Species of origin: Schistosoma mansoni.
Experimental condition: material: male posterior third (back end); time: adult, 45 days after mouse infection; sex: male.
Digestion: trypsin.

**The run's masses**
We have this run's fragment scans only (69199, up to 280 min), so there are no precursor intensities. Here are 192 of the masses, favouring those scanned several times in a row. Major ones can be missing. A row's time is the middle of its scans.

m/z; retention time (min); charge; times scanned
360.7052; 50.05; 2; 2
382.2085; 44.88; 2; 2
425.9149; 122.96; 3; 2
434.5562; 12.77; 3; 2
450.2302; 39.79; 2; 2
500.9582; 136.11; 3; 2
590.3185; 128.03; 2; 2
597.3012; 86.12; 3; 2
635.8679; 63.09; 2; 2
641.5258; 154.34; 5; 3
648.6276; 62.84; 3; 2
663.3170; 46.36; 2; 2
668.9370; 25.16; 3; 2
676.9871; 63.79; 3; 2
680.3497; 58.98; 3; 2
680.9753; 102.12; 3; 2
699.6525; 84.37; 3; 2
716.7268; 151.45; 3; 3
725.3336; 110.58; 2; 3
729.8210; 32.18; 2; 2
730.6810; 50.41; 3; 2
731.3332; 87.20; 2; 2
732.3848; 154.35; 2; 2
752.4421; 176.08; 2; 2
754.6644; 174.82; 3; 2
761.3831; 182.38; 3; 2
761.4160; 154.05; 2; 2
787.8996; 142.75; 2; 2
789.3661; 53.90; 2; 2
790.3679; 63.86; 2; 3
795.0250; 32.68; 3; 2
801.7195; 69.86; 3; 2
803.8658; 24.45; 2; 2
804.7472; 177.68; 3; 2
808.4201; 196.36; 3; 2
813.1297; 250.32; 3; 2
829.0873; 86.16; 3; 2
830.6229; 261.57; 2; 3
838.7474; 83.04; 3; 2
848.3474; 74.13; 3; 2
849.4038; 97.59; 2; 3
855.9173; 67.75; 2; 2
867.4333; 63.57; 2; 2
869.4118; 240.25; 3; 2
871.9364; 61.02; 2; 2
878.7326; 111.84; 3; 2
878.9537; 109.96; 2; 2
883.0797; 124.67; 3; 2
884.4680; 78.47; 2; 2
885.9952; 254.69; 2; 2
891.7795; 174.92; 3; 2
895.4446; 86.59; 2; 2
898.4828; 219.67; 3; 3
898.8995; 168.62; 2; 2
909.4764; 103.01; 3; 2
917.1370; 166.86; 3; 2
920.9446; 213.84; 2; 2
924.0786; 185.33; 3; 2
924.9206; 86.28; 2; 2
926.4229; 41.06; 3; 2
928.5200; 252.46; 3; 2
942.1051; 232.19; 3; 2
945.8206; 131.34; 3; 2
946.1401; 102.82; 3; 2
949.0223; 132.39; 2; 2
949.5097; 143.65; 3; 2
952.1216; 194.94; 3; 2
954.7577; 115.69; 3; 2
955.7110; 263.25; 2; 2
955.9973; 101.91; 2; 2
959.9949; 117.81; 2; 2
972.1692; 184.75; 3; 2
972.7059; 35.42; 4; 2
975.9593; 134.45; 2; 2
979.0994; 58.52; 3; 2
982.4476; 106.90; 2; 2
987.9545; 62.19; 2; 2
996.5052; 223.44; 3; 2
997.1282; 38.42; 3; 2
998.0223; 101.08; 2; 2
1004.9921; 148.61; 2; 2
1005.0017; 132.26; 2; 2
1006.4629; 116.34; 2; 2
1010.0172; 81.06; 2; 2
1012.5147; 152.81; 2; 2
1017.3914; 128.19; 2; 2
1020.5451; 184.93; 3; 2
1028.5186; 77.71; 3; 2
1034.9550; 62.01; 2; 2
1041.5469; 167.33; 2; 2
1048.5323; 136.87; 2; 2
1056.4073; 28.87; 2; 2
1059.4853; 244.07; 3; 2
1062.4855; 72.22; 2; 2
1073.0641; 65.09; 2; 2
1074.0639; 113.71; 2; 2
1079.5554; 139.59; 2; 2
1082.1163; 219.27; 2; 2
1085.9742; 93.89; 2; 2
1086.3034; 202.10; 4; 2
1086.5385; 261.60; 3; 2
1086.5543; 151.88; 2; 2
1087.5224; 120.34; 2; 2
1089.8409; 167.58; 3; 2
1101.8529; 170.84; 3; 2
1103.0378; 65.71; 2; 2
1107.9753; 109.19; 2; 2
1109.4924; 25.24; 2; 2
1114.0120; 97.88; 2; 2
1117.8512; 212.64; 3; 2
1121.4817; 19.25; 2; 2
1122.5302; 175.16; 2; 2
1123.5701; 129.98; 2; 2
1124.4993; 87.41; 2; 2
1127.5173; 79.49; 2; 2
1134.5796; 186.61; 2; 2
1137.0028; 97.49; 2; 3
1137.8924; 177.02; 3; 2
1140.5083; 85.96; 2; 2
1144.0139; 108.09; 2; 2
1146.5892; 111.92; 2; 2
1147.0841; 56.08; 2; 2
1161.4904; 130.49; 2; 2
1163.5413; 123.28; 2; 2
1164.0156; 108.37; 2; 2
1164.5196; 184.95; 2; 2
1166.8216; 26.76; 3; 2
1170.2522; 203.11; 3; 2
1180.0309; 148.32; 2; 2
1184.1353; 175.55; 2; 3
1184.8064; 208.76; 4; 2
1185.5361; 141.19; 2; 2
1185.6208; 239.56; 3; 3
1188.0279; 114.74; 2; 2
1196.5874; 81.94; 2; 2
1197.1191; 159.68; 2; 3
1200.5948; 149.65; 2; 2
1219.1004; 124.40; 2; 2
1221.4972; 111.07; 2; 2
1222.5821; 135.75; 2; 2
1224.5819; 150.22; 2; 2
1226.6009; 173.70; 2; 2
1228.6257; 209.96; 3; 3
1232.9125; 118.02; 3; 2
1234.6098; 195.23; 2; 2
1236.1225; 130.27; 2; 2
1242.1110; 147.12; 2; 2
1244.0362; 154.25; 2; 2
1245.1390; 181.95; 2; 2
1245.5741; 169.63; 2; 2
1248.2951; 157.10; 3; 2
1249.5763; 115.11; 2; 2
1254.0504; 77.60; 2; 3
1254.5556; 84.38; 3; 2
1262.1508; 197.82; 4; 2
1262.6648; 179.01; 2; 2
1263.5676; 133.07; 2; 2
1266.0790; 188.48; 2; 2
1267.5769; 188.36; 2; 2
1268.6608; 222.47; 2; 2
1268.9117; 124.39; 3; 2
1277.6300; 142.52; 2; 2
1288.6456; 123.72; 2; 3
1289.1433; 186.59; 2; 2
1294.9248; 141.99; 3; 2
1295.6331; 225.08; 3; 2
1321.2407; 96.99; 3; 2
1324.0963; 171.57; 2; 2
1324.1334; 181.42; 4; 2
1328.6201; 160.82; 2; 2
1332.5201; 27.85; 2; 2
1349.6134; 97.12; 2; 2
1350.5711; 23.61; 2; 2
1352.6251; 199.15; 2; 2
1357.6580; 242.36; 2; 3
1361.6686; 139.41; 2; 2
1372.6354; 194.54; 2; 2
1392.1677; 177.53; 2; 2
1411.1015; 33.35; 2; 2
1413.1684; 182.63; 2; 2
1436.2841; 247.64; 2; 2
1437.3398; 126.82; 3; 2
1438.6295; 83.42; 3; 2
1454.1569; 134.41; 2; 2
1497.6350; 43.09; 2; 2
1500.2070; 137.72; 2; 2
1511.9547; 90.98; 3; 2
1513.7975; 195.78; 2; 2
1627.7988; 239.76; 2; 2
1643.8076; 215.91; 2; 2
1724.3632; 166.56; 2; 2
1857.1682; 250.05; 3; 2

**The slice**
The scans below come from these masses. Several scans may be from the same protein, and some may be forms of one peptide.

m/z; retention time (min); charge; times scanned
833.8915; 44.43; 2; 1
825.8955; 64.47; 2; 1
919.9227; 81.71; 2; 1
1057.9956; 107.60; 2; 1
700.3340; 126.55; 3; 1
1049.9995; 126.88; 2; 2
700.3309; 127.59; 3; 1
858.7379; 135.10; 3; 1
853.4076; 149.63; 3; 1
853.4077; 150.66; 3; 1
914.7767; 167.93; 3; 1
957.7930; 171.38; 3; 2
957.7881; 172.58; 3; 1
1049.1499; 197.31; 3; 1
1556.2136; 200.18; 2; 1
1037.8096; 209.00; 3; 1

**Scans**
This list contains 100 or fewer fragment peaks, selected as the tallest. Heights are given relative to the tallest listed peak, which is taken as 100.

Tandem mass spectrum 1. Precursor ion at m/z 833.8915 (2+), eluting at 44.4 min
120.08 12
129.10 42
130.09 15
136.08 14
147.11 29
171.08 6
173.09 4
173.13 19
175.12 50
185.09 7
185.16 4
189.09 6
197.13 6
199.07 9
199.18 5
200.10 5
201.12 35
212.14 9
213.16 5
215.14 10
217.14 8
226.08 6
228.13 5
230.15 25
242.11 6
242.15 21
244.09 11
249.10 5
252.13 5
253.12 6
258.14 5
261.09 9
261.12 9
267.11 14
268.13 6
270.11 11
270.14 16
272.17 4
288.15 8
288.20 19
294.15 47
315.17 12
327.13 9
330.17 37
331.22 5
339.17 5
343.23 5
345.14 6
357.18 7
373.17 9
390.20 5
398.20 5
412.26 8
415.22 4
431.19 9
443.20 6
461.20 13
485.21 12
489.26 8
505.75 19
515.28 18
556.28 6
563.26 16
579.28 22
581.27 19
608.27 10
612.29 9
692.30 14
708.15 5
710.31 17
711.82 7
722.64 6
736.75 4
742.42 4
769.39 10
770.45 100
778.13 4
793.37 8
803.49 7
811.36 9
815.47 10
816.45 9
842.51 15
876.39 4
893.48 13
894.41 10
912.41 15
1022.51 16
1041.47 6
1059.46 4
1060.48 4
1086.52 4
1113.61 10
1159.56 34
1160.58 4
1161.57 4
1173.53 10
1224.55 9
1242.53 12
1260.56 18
Call: ESAGVHETTFNSIM(+15.99)K (confident)
Peak identities: F immonium (120.08), y1-H2O (129.10), y1-NH3 (130.09), y1 (147.11), a2 (189.09), b2-H2O (199.07), AGV internal (228.13), y2-CH4SO (230.15), b3-H2O (270.11), y2 (294.15), NSI internal (315.17), b4-H2O (327.13), y3-CH4SO (343.23), b4 (345.14), b6-H2O (563.26), b6 (581.27), y10 2+ (612.29), b7-H2O (692.30), b7 (710.31), b8 (811.36), y8-CH4SO (893.48), b9 (912.41), y9-CH4SO (1022.51), b10-H2O (1041.47), b10 (1059.46), y9 (1086.52), b11 (1173.53), b12-H2O (1242.53), b12 (1260.56)

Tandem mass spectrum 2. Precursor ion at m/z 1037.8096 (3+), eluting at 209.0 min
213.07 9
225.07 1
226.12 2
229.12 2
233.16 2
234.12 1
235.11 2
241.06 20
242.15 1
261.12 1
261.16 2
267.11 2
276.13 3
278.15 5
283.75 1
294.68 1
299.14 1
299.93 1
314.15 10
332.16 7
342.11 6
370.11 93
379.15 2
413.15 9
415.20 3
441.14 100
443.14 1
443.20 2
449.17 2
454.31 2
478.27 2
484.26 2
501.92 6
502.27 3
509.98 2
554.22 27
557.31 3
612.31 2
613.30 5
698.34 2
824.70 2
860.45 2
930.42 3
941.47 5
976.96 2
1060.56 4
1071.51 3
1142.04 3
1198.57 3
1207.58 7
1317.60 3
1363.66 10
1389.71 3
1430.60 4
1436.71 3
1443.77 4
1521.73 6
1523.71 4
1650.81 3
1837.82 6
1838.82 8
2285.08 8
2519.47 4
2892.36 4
Call: C(+39.99)PEALFQPSFLGMESAGVHETTFNSIMK (tentative)
Peak identities: a2 (213.07), QP internal (226.12), LF-CO internal (233.16), SF internal (235.11), b2 (241.06), y2-NH3 (261.12), LF internal (261.16), HE internal (267.11), FQ internal (276.13), y2 (278.15), PSF-H2O internal (314.15), PSF internal (332.16), a3 (342.11), b3 (370.11), a4 (413.15), b4 (441.14), y4 (478.27), b5 (554.22), y8 (941.47), y21 2+ (1142.04), y10 (1207.58), b24 2+ (1317.60), y12 (1363.66), y14 (1521.73), y15 (1650.81), y17 (1838.82)

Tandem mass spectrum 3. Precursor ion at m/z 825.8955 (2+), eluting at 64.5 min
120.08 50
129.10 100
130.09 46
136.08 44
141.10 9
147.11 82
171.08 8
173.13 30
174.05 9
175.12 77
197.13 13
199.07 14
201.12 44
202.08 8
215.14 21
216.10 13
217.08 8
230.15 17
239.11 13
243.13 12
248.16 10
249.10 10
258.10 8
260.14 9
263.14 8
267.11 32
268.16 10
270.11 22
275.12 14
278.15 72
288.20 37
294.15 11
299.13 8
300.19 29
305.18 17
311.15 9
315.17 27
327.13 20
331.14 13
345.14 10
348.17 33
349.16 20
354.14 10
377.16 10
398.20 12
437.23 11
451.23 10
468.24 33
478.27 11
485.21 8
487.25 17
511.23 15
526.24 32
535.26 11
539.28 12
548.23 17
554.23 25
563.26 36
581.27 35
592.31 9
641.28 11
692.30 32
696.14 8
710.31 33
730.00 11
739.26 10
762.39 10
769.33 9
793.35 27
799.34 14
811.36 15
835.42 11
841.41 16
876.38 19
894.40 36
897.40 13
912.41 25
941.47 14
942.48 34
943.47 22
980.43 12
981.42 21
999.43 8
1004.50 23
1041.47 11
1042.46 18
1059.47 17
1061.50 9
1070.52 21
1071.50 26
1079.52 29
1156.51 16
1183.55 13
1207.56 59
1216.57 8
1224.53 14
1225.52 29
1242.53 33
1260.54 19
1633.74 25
Compared with scan 1, this peptide measures about 15.99 Da lighter. The peaks in common include scan 1's b4, b6, b7, b8, b9, b10, b12 and y1. Shifted by that mass: scan 1's y2 to 278.15, y9 to 1070.52.
Call: ESAGVHETTFNSIMK (confident)
Peak identities: F immonium (120.08), y1-H2O (129.10), y1-NH3 (130.09), y1 (147.11), b2-H2O (199.07), SAG internal (216.10), b2 (217.08), y2-H2O (260.14), b3-H2O (270.11), y2 (278.15), NSI internal (315.17), b4-H2O (327.13), b4 (345.14), y4 (478.27), b6-H2O (563.26), b6 (581.27), y5 (592.31), b7-H2O (692.30), b7 (710.31), b8-H2O (793.35), b8 (811.36), b9-H2O (894.40), b9 (912.41), y8 (941.47), b10-H2O (1041.47), b10 (1059.47), y9 (1070.52), y10 (1207.56), b12-H2O (1242.53), b12 (1260.54)

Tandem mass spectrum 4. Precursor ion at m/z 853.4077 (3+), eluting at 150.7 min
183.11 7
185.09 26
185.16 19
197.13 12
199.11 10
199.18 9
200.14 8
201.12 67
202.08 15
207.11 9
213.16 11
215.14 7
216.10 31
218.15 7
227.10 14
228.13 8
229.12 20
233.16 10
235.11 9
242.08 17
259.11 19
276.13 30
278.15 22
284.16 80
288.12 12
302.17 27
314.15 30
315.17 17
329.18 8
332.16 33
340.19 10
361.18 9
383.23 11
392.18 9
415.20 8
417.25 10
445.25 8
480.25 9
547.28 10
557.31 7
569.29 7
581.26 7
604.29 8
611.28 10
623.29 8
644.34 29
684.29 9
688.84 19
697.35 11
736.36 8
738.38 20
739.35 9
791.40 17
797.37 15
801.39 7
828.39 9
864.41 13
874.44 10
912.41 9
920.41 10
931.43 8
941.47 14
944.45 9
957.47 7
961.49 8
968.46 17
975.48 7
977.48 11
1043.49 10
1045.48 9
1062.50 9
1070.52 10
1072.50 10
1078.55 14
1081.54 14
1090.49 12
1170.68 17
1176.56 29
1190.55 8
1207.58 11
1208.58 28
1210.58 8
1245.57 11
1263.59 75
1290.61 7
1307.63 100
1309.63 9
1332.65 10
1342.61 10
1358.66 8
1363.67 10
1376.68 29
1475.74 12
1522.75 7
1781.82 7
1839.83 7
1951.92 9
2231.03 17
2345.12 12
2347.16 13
Relative to scan 3, the neutral mass is about 907.42 Da heavier. The peaks in common include scan 3's y2, y8, y9 and y10.
Call: FQPSFLGMESAGVHETTFNSIMK (fairly confident)
Peak identities: b2-NH3 (259.11), b2 (276.13), y2 (278.15), y6-H2O 2+ (361.18), y10 2+ (604.29), y8 (941.47), y9 (1070.52), y10-NH3 (1190.55), y10 (1207.58), y12 (1363.67), y16 (1781.82), y18 (1951.92)

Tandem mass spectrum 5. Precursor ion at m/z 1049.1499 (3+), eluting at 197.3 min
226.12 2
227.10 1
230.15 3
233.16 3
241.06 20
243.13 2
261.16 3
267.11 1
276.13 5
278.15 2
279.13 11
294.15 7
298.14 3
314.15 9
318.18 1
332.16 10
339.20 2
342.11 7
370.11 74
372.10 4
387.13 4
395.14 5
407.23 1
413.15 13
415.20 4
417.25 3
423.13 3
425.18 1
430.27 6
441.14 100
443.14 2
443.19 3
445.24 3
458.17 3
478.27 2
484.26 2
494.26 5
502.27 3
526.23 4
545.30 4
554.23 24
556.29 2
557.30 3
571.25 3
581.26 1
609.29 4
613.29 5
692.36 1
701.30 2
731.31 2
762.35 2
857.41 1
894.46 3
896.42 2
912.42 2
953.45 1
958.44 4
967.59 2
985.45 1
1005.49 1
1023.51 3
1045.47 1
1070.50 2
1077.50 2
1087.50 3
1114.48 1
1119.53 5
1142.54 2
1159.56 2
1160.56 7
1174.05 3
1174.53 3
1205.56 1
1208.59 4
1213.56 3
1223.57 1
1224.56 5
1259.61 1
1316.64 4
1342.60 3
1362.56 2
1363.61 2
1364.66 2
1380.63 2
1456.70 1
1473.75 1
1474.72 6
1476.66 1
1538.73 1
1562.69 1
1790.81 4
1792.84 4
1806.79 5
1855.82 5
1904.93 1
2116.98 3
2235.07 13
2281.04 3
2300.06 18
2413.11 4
Call: C(+57.02)PEALFQPSFLGMESAGVHETTFN(+0.98)SIM(+15.99)K (fairly confident)
Peak identities: y2-CH4SO (230.15), y2 (294.15), b3 (387.13), y3 (407.23), y4-CH4SO (430.27), b4 (458.17), y4 (494.26), y5-CH4SO (545.30), b5 (571.25), y5 (609.29), y6-CH4SO (692.36), y7 (857.41), y8-CH4SO (894.46), y8 (958.44), y9 (1087.50), y10-CH4SO (1160.56), y22-H2O 2+ (1205.56), y10 (1224.56), y12-CH4SO (1316.64), y12-NH3 (1363.61), y12 (1380.63), y14-CH4SO (1474.72), y14 (1538.73), y17 (1855.82), y21 (2300.06)

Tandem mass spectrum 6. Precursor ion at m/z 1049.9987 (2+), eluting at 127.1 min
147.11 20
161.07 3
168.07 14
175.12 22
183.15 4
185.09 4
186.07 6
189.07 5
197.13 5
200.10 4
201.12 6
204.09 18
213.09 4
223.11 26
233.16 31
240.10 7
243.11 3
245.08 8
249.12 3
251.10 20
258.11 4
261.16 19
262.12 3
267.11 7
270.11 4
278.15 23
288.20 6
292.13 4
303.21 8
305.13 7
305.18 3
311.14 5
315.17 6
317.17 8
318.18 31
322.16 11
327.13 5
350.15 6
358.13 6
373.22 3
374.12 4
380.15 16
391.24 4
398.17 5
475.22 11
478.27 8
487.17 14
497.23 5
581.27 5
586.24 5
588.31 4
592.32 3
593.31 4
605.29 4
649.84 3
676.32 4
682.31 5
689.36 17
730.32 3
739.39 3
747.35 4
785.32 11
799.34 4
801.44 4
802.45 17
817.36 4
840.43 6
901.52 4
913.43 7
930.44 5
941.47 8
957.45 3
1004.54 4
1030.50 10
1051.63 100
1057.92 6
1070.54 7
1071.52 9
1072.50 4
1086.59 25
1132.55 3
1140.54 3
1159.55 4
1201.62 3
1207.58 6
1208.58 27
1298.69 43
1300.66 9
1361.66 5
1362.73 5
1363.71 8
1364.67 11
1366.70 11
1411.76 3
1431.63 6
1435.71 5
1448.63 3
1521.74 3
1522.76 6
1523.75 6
Relative to scan 3, the neutral mass is about 448.21 Da heavier. The peaks in common include that scan's y1, y2, y4, y5, y8, y9 and y10.
Call: FLGMESAGVHETTFNSIMK (confident)
Peak identities: y1 (147.11), a2 (233.16), b2 (261.16), y2 (278.15), b3 (318.18), y3 (391.24), y4 (478.27), y5 (592.32), y6 (739.39), y7 (840.43), y8 (941.47), y9 (1070.54), y10 (1207.58), y14 (1521.74)

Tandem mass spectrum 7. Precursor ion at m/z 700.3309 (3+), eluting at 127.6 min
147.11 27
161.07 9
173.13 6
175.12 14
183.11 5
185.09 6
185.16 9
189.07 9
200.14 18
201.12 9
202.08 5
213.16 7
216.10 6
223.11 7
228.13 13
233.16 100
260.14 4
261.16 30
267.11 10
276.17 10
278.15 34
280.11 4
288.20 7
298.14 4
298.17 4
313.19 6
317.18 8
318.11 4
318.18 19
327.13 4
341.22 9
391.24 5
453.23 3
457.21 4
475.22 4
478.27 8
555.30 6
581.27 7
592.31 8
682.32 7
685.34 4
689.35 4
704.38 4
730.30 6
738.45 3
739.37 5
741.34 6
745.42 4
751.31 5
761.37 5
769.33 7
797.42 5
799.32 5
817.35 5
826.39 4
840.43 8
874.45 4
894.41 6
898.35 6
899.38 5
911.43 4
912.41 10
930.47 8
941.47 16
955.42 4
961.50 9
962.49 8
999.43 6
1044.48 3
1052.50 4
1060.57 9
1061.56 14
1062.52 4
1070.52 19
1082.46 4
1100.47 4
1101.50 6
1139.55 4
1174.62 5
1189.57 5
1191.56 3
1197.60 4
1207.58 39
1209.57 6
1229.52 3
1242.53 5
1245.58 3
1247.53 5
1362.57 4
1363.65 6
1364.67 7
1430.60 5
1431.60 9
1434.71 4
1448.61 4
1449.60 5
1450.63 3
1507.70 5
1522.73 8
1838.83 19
The same neutral mass as scan 6, in a different charge state and at about the same time. Recurring here: that scan's y3, y4, y5, y6, y7, y8, y9 and y10.
Call: FLGMESAGVHETTFNSIMK (confident)
Peak identities: y1 (147.11), GM-CO internal (161.07), SI-CO internal (173.13), SI-H2O internal (183.11), GM internal (189.07), SI internal (201.12), NS internal (202.08), SAG internal (216.10), AGV internal (228.13), a2 (233.16), y2-H2O (260.14), b2 (261.16), HE internal (267.11), y2 (278.15), GME internal (318.11), b3 (318.18), y3 (391.24), y4 (478.27), y5 (592.31), y6 (739.37), y14 2+ (761.37), y7 (840.43), b17 2+ (911.43), y8 (941.47), y9-H2O (1052.50), y9 (1070.52), y10-H2O (1189.57), y10 (1207.58), y12 (1363.65), y13 (1434.71), b14 (1507.70), y17 (1838.83)

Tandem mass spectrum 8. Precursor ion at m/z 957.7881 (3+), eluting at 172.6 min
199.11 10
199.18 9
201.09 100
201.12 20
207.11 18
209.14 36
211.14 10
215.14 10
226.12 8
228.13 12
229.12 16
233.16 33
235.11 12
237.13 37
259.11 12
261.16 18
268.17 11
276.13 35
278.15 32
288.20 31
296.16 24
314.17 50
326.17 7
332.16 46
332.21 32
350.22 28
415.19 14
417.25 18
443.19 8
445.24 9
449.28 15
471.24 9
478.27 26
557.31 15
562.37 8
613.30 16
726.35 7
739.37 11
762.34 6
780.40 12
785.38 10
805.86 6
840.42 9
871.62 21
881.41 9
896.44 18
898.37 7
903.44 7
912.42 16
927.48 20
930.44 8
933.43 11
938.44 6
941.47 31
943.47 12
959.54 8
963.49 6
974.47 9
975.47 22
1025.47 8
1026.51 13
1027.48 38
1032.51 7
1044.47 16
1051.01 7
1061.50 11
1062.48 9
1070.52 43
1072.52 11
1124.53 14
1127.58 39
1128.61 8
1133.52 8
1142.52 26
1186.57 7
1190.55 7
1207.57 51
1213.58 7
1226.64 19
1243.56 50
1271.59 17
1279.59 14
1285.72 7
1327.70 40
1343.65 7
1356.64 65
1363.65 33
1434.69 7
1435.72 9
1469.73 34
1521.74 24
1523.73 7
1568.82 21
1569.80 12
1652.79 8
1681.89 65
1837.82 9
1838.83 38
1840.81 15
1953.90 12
Relative to scan 4, the neutral mass is about 313.14 Da heavier. Recurring here: that scan's y2, y8, y9, y10 and y12.
Call: EALFQPSFLGMESAGVHETTFNSIMK (confident)
Peak identities: b2 (201.09), AGV internal (228.13), y2 (278.15), b3-H2O (296.16), b3 (314.17), PSF internal (332.16), PSFL internal (445.24), y8 2+ (471.24), y4 (478.27), y6 (739.37), y7 (840.42), b8-NH3 (903.44), y8 (941.47), y9 (1070.52), y21-NH3 2+ (1133.52), y10-NH3 (1190.55), y10 (1207.57), y23 2+ (1279.59), y12 (1363.65), y13 (1434.69), y14 (1521.74), y17 (1838.83)

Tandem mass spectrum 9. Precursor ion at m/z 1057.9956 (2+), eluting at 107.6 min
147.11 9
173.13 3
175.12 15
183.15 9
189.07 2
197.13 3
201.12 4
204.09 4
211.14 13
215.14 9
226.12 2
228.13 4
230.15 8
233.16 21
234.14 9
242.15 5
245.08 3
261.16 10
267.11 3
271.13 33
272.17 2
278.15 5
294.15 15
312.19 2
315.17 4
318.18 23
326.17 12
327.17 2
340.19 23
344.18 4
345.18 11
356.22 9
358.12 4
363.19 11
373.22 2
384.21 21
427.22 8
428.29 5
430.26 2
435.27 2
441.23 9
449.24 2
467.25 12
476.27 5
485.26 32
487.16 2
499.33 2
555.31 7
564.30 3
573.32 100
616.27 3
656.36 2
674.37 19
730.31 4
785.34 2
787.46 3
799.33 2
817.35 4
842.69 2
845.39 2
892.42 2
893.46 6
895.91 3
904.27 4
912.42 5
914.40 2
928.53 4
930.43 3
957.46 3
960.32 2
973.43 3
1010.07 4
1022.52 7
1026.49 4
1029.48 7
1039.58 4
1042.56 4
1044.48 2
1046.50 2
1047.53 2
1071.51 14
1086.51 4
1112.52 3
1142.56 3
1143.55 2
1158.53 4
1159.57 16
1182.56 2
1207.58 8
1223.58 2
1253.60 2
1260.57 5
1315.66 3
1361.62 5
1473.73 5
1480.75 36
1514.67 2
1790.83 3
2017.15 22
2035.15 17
Compared with scan 6, the neutral mass is about 15.99 Da heavier. The peaks in common include that scan's b2 and b3. Moved by the same mass: that scan's y2 to 294.15, y8 to 957.46, y9 to 1086.51, y10 to 1223.58.
Call: FLGMESAGVHETTFNSIM(+15.99)K (tentative)
Peak identities: y2-CH4SO (230.15), a2 (233.16), b2 (261.16), y2 (294.15), b3 (318.18), y4-CH4SO (430.26), b9 (892.42), y8 (957.46), y9-CH4SO (1022.52), b10 (1029.48), y9 (1086.51), b11 (1158.53), y10-CH4SO (1159.57), y10 (1223.58), y12-CH4SO (1315.66), y14-CH4SO (1473.73), y17-CH4SO (1790.83)

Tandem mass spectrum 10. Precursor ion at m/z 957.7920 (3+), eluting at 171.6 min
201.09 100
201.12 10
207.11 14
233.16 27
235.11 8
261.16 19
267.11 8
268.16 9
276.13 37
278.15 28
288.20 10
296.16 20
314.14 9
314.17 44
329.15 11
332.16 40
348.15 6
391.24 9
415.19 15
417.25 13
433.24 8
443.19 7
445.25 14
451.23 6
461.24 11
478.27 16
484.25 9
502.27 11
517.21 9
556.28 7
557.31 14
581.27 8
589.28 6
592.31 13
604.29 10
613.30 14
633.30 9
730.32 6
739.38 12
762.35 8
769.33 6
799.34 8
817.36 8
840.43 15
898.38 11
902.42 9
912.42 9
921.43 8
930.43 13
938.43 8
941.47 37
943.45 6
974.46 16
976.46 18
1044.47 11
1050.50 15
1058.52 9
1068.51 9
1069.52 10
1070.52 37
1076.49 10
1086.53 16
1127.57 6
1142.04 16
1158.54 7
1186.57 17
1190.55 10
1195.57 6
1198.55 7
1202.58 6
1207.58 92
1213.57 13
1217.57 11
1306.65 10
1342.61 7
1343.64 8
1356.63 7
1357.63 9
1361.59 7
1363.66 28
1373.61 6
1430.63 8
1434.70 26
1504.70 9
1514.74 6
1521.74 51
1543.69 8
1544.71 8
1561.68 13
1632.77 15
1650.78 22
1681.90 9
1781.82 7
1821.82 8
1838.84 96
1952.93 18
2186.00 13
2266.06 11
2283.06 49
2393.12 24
The same precursor as scan 8. Recurring here: scan 8's y7, y8, y9, y10, y12, y13, y14 and y17.
Call: EALFQPSFLGMESAGVHETTFNSIMK (confident)
Peak identities: b2 (201.09), SI internal (201.12), SF-CO internal (207.11), LF-CO internal (233.16), SF internal (235.11), LF internal (261.16), HE internal (267.11), FQ internal (276.13), y2 (278.15), b3-H2O (296.16), b3 (314.17), PSF internal (332.16), y3 (391.24), a4 (433.24), PSFL internal (445.25), b4 (461.24), y4 (478.27), PSFLG internal (502.27), y5 (592.31), y10 2+ (604.29), PSFLGM internal (633.30), y6 (739.38), y7 (840.43), y8 (941.47), y18 2+ (976.46), y9 (1070.52), y21 2+ (1142.04), y10-NH3 (1190.55), y10 (1207.58), y11 (1306.65), y12 (1363.66), y13 (1434.70), y14-NH3 (1504.70), y14 (1521.74), y15-H2O (1632.77), y15 (1650.78), y16 (1781.82), y17-NH3 (1821.82), y17 (1838.84), y20 (2186.00), y21-NH3 (2266.06), y21 (2283.06), y22-H2O (2393.12)

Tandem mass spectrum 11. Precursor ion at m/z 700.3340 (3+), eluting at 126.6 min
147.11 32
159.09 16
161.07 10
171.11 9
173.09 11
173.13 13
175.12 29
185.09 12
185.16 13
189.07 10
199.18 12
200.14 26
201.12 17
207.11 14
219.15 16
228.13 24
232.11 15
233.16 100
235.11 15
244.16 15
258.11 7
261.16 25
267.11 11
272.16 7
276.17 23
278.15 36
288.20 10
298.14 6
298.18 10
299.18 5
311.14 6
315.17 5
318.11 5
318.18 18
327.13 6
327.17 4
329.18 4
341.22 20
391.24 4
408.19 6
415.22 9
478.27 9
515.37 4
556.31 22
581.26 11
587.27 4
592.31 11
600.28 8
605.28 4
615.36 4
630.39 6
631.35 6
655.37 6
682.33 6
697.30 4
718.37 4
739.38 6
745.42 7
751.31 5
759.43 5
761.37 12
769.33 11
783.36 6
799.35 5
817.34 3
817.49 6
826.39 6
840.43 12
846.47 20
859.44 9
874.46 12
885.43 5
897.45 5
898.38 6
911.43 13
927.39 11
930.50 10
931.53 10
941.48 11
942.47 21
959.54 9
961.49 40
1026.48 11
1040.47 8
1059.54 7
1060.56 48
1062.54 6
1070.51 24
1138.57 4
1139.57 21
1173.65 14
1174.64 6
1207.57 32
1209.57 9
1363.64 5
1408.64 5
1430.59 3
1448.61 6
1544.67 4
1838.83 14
Same neutral mass as scan 6, at another charge. Shared peaks include that scan's y3, y4, y5, y6, y7, y8, y9 and y10.
Call: FLGMESAGVHETTFNSIMK (confident)
Peak identities: y1 (147.11), AGV internal (228.13), a2 (233.16), b2 (261.16), y2 (278.15), NSI internal (315.17), GME internal (318.11), b3 (318.18), y3 (391.24), y4 (478.27), y5 (592.31), y12 2+ (682.33), y6 (739.38), y14 2+ (761.37), y7 (840.43), b17 2+ (911.43), y8 (941.48), y9 (1070.51), y10 (1207.57), y17 (1838.83)

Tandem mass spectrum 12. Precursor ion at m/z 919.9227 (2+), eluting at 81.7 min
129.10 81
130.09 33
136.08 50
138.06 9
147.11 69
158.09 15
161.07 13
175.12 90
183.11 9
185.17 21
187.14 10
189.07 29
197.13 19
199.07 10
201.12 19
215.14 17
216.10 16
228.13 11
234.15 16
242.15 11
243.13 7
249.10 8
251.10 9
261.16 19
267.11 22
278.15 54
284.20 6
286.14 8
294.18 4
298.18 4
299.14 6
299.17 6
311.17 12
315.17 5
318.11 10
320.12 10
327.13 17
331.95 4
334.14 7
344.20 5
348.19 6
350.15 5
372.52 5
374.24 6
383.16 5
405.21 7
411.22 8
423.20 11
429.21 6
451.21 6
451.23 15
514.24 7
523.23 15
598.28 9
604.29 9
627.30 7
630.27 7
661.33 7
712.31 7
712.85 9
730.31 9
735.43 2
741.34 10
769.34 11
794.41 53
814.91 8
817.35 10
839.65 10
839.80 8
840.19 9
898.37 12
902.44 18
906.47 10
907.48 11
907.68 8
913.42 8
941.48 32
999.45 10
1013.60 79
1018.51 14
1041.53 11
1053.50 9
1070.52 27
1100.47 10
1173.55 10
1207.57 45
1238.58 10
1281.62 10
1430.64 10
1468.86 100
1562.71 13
Compared with scan 3, this peptide measures about 188.05 Da heavier. Recurring here: that scan's y1, y2, y8, y9 and y10. Shifted by that mass: scan 3's b7 to 898.37 (b9 here), b9 to 1100.47 (b11 here).
Call: GMESAGVHETTFNSIMK (confident)
Peak identities: y1-H2O (129.10), y1-NH3 (130.09), y1 (147.11), a2 (161.07), b2 (189.07), SAG internal (216.10), AGV internal (228.13), y2 (278.15), NSI internal (315.17), b3 (318.11), GVHE internal (423.20), y10 2+ (604.29), b9 (898.37), y8 (941.48), y9 (1070.52), b11 (1100.47), y10 (1207.57)

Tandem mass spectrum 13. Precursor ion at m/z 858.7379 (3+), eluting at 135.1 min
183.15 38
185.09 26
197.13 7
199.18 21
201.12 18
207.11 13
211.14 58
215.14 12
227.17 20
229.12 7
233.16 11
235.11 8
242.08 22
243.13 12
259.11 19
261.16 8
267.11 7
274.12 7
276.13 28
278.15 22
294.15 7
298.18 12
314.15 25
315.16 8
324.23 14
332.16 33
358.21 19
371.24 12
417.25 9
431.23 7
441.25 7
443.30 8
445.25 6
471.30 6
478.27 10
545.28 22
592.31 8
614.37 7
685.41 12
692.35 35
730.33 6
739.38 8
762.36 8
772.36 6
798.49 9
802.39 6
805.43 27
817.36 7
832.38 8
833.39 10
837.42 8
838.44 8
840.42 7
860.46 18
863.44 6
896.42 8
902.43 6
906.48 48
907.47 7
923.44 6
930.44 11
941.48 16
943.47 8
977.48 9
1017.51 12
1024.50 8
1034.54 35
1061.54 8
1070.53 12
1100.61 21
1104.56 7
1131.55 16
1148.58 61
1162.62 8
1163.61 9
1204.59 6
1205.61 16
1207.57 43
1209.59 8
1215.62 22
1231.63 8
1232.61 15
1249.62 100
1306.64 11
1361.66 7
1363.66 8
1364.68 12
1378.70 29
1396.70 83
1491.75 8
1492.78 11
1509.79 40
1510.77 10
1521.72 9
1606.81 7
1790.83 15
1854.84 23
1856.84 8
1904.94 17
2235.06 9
Relative to scan 4, this peptide measures about 15.99 Da heavier. Recurring here: that scan's b2, y2, y8, y9, y10 and y12.
Call: FQPSFLGM(+15.99)ESAGVHETTFNSIMK (fairly confident); alternatively FQP(+15.99)SFLGMESAGVHETTFNSIMK (doubtful)
Peak identities for the first candidate: b2-NH3 (259.11), b2 (276.13), y2 (278.15), y4 (478.27), y5 (592.31), y6 (739.38), b15 2+ (817.36), y7 (840.42), y8 (941.48), y9 (1070.53), y10 (1207.57), y11 (1306.64), y12 (1363.66), y14 (1521.72), y17-CH4SO (1790.83), y17 (1854.84), y21-CH4SO (2235.06)

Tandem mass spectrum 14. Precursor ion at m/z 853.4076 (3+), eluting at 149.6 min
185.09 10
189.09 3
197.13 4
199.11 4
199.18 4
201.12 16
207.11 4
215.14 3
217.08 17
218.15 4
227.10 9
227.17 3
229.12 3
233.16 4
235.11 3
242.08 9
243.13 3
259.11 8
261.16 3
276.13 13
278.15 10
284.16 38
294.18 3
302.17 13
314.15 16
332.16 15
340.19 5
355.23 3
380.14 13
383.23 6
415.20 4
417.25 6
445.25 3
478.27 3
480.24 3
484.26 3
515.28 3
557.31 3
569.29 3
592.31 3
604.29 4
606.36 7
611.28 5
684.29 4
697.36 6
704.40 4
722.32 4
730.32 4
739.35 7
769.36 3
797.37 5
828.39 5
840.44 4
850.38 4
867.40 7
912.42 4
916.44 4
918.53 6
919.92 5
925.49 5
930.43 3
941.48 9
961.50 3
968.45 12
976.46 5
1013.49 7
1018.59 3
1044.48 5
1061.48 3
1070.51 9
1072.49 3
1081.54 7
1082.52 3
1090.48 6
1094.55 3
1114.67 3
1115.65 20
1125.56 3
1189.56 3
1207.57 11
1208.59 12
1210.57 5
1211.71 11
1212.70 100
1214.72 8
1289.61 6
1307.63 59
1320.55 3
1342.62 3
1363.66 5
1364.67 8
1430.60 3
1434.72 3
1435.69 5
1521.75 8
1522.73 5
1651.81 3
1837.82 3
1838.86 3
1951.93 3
Same precursor as scan 4. The peaks in common include that scan's b2, y2, y8, y9, y10, y10 2+, y12 and y18.
Call: FQPSFLGMESAGVHETTFNSIMK (confident)
Peak identities: b2-NH3 (259.11), b2 (276.13), y2 (278.15), y4 (478.27), y5 (592.31), y10 2+ (604.29), y7 (840.44), y17 2+ (919.92), y8 (941.48), y18 2+ (976.46), y9 (1070.51), y10-H2O (1189.56), y10 (1207.57), y11-NH3 (1289.61), y12 (1363.66), y12 M+1 (1364.67), y13 (1434.72), y14 (1521.75), y17 (1838.86), y18 (1951.93)

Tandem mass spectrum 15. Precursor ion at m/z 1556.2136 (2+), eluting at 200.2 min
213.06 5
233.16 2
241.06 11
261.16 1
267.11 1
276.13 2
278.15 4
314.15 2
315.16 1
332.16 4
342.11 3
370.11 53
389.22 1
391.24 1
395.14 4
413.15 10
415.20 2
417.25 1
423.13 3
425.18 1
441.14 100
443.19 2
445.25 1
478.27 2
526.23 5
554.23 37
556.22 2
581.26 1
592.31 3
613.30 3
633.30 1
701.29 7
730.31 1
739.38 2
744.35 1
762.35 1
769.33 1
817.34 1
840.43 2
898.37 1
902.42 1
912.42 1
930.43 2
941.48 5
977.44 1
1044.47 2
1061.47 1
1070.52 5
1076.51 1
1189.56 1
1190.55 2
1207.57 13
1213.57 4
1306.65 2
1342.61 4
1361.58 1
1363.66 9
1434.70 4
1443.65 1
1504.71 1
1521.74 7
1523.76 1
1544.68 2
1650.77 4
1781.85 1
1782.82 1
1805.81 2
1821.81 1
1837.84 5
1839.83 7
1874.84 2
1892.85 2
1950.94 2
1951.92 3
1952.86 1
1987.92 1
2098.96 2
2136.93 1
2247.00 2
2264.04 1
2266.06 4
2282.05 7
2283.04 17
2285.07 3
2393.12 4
Relative to scan 10, the neutral mass is about 240.06 Da heavier. Shared peaks include scan 10's y8, y9, y10, y11, y12, y13, y14 and y15. Moved by the same mass: that scan's b2 to 441.14 (b4 here), b3 to 554.23 (b5 here), b4 to 701.29 (b6 here).
Call: C(+39.99)PEALFQPSFLGMESAGVHETTFNSIMK (leaning)
Peak identities: LF-CO internal (233.16), b2 (241.06), LF internal (261.16), HE internal (267.11), FQ internal (276.13), y2 (278.15), PSF-H2O internal (314.15), NSI internal (315.16), PSF internal (332.16), a3 (342.11), b3 (370.11), LFQ internal (389.22), y3 (391.24), a4 (413.15), b4-H2O (423.13), b4 (441.14), PSFL internal (445.25), y4 (478.27), a5 (526.23), b5 (554.23), y5 (592.31), PSFLGM internal (633.30), b6 (701.29), y6 (739.38), y7 (840.43), y8 (941.48), y9 (1070.52), y10-H2O (1189.56), y10-NH3 (1190.55), y10 (1207.57), y11 (1306.65), y12 (1363.66), y13 (1434.70), b13-H2O (1443.65), y14-NH3 (1504.71), y14 (1521.74), y15 (1650.77), y17-NH3 (1821.81), y18 (1951.92), y21-NH3 (2266.06), y22-H2O (2393.12)

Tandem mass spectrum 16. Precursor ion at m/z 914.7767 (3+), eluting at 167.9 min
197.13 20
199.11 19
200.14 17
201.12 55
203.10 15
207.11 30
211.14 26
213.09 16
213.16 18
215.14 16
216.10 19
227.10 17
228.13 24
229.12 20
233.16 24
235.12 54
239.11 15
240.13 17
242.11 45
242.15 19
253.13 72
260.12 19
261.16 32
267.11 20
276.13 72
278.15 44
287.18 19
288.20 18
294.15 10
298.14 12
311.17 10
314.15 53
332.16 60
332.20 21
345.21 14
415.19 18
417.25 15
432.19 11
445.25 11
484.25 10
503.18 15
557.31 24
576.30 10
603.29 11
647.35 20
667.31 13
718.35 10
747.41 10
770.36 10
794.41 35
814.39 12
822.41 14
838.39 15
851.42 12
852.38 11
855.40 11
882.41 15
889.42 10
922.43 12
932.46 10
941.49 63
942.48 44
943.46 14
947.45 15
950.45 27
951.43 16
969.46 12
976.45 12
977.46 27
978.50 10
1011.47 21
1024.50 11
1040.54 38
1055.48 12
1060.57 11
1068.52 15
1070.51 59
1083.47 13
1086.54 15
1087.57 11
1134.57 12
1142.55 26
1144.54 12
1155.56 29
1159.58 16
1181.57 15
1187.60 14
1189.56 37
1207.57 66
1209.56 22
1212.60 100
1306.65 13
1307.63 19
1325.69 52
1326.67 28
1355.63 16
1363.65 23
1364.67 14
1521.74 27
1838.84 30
Compared with scan 8, the neutral mass is about 129.03 Da lighter. Shared peaks include scan 8's y2, y8, y9, y10, y12, y14 and y17.
Call: ALFQPSFLGMESAGVHETTFNSIMK (fairly confident)
Peak identities: y2 (278.15), b3 (332.20), b5 (557.31), y7-H2O (822.41), y16-H2O 2+ (882.41), y8 (941.49), b18-NH3 2+ (943.46), y18 2+ (976.45), y9 (1070.51), y10-H2O (1189.56), y10 (1207.57), y11 (1306.65), y12 (1363.65), y14 (1521.74), y17 (1838.84)

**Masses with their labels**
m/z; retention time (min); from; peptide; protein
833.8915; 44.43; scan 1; ESAGVHETTFNSIM(+15.99)K; Actin-2 (P53471)
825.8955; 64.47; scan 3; ESAGVHETTFNSIMK; Actin-2 (P53471)
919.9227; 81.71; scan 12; GMESAGVHETTFNSIMK; Actin-2 (P53471)
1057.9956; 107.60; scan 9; FLGMESAGVHETTFNSIM(+15.99)K (uncertain); Actin-2 (P53471), if the peptide is right
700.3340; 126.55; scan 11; FLGMESAGVHETTFNSIMK; Actin-2 (P53471)
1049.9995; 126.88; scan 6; FLGMESAGVHETTFNSIMK; Actin-2 (P53471)
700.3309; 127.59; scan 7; FLGMESAGVHETTFNSIMK; Actin-2 (P53471)
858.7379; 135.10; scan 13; FQPSFLGM(+15.99)ESAGVHETTFNSIMK (site uncertain); Actin-2 (P53471)
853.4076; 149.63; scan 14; FQPSFLGMESAGVHETTFNSIMK; Actin-2 (P53471)
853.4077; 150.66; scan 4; FQPSFLGMESAGVHETTFNSIMK; Actin-2 (P53471)
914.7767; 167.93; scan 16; ALFQPSFLGMESAGVHETTFNSIMK; Actin-2 (P53471)
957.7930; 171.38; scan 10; EALFQPSFLGMESAGVHETTFNSIMK; Actin-2 (P53471)
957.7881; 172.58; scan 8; EALFQPSFLGMESAGVHETTFNSIMK; Actin-2 (P53471)
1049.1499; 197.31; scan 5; C(+57.02)PEALFQPSFLGMESAGVHETTFN(+0.98)SIM(+15.99)K; Actin-2 (P53471)
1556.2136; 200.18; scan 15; C(+39.99)PEALFQPSFLGMESAGVHETTFNSIMK (uncertain); Actin-2 (P53471), if the peptide is right
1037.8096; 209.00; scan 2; C(+39.99)PEALFQPSFLGMESAGVHETTFNSIMK (only a guess); Actin-2 (P53471), if the peptide is right

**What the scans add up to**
- Scans 1, 3, 4, 5, 6, 7, 8, 10, 11, 12, 13, 14 and 16: 7 peptides of Actin-2 (P53471). These scans cover residues 258-285 of its 376 residues. Scans 2, 9 and 15 may belong here too.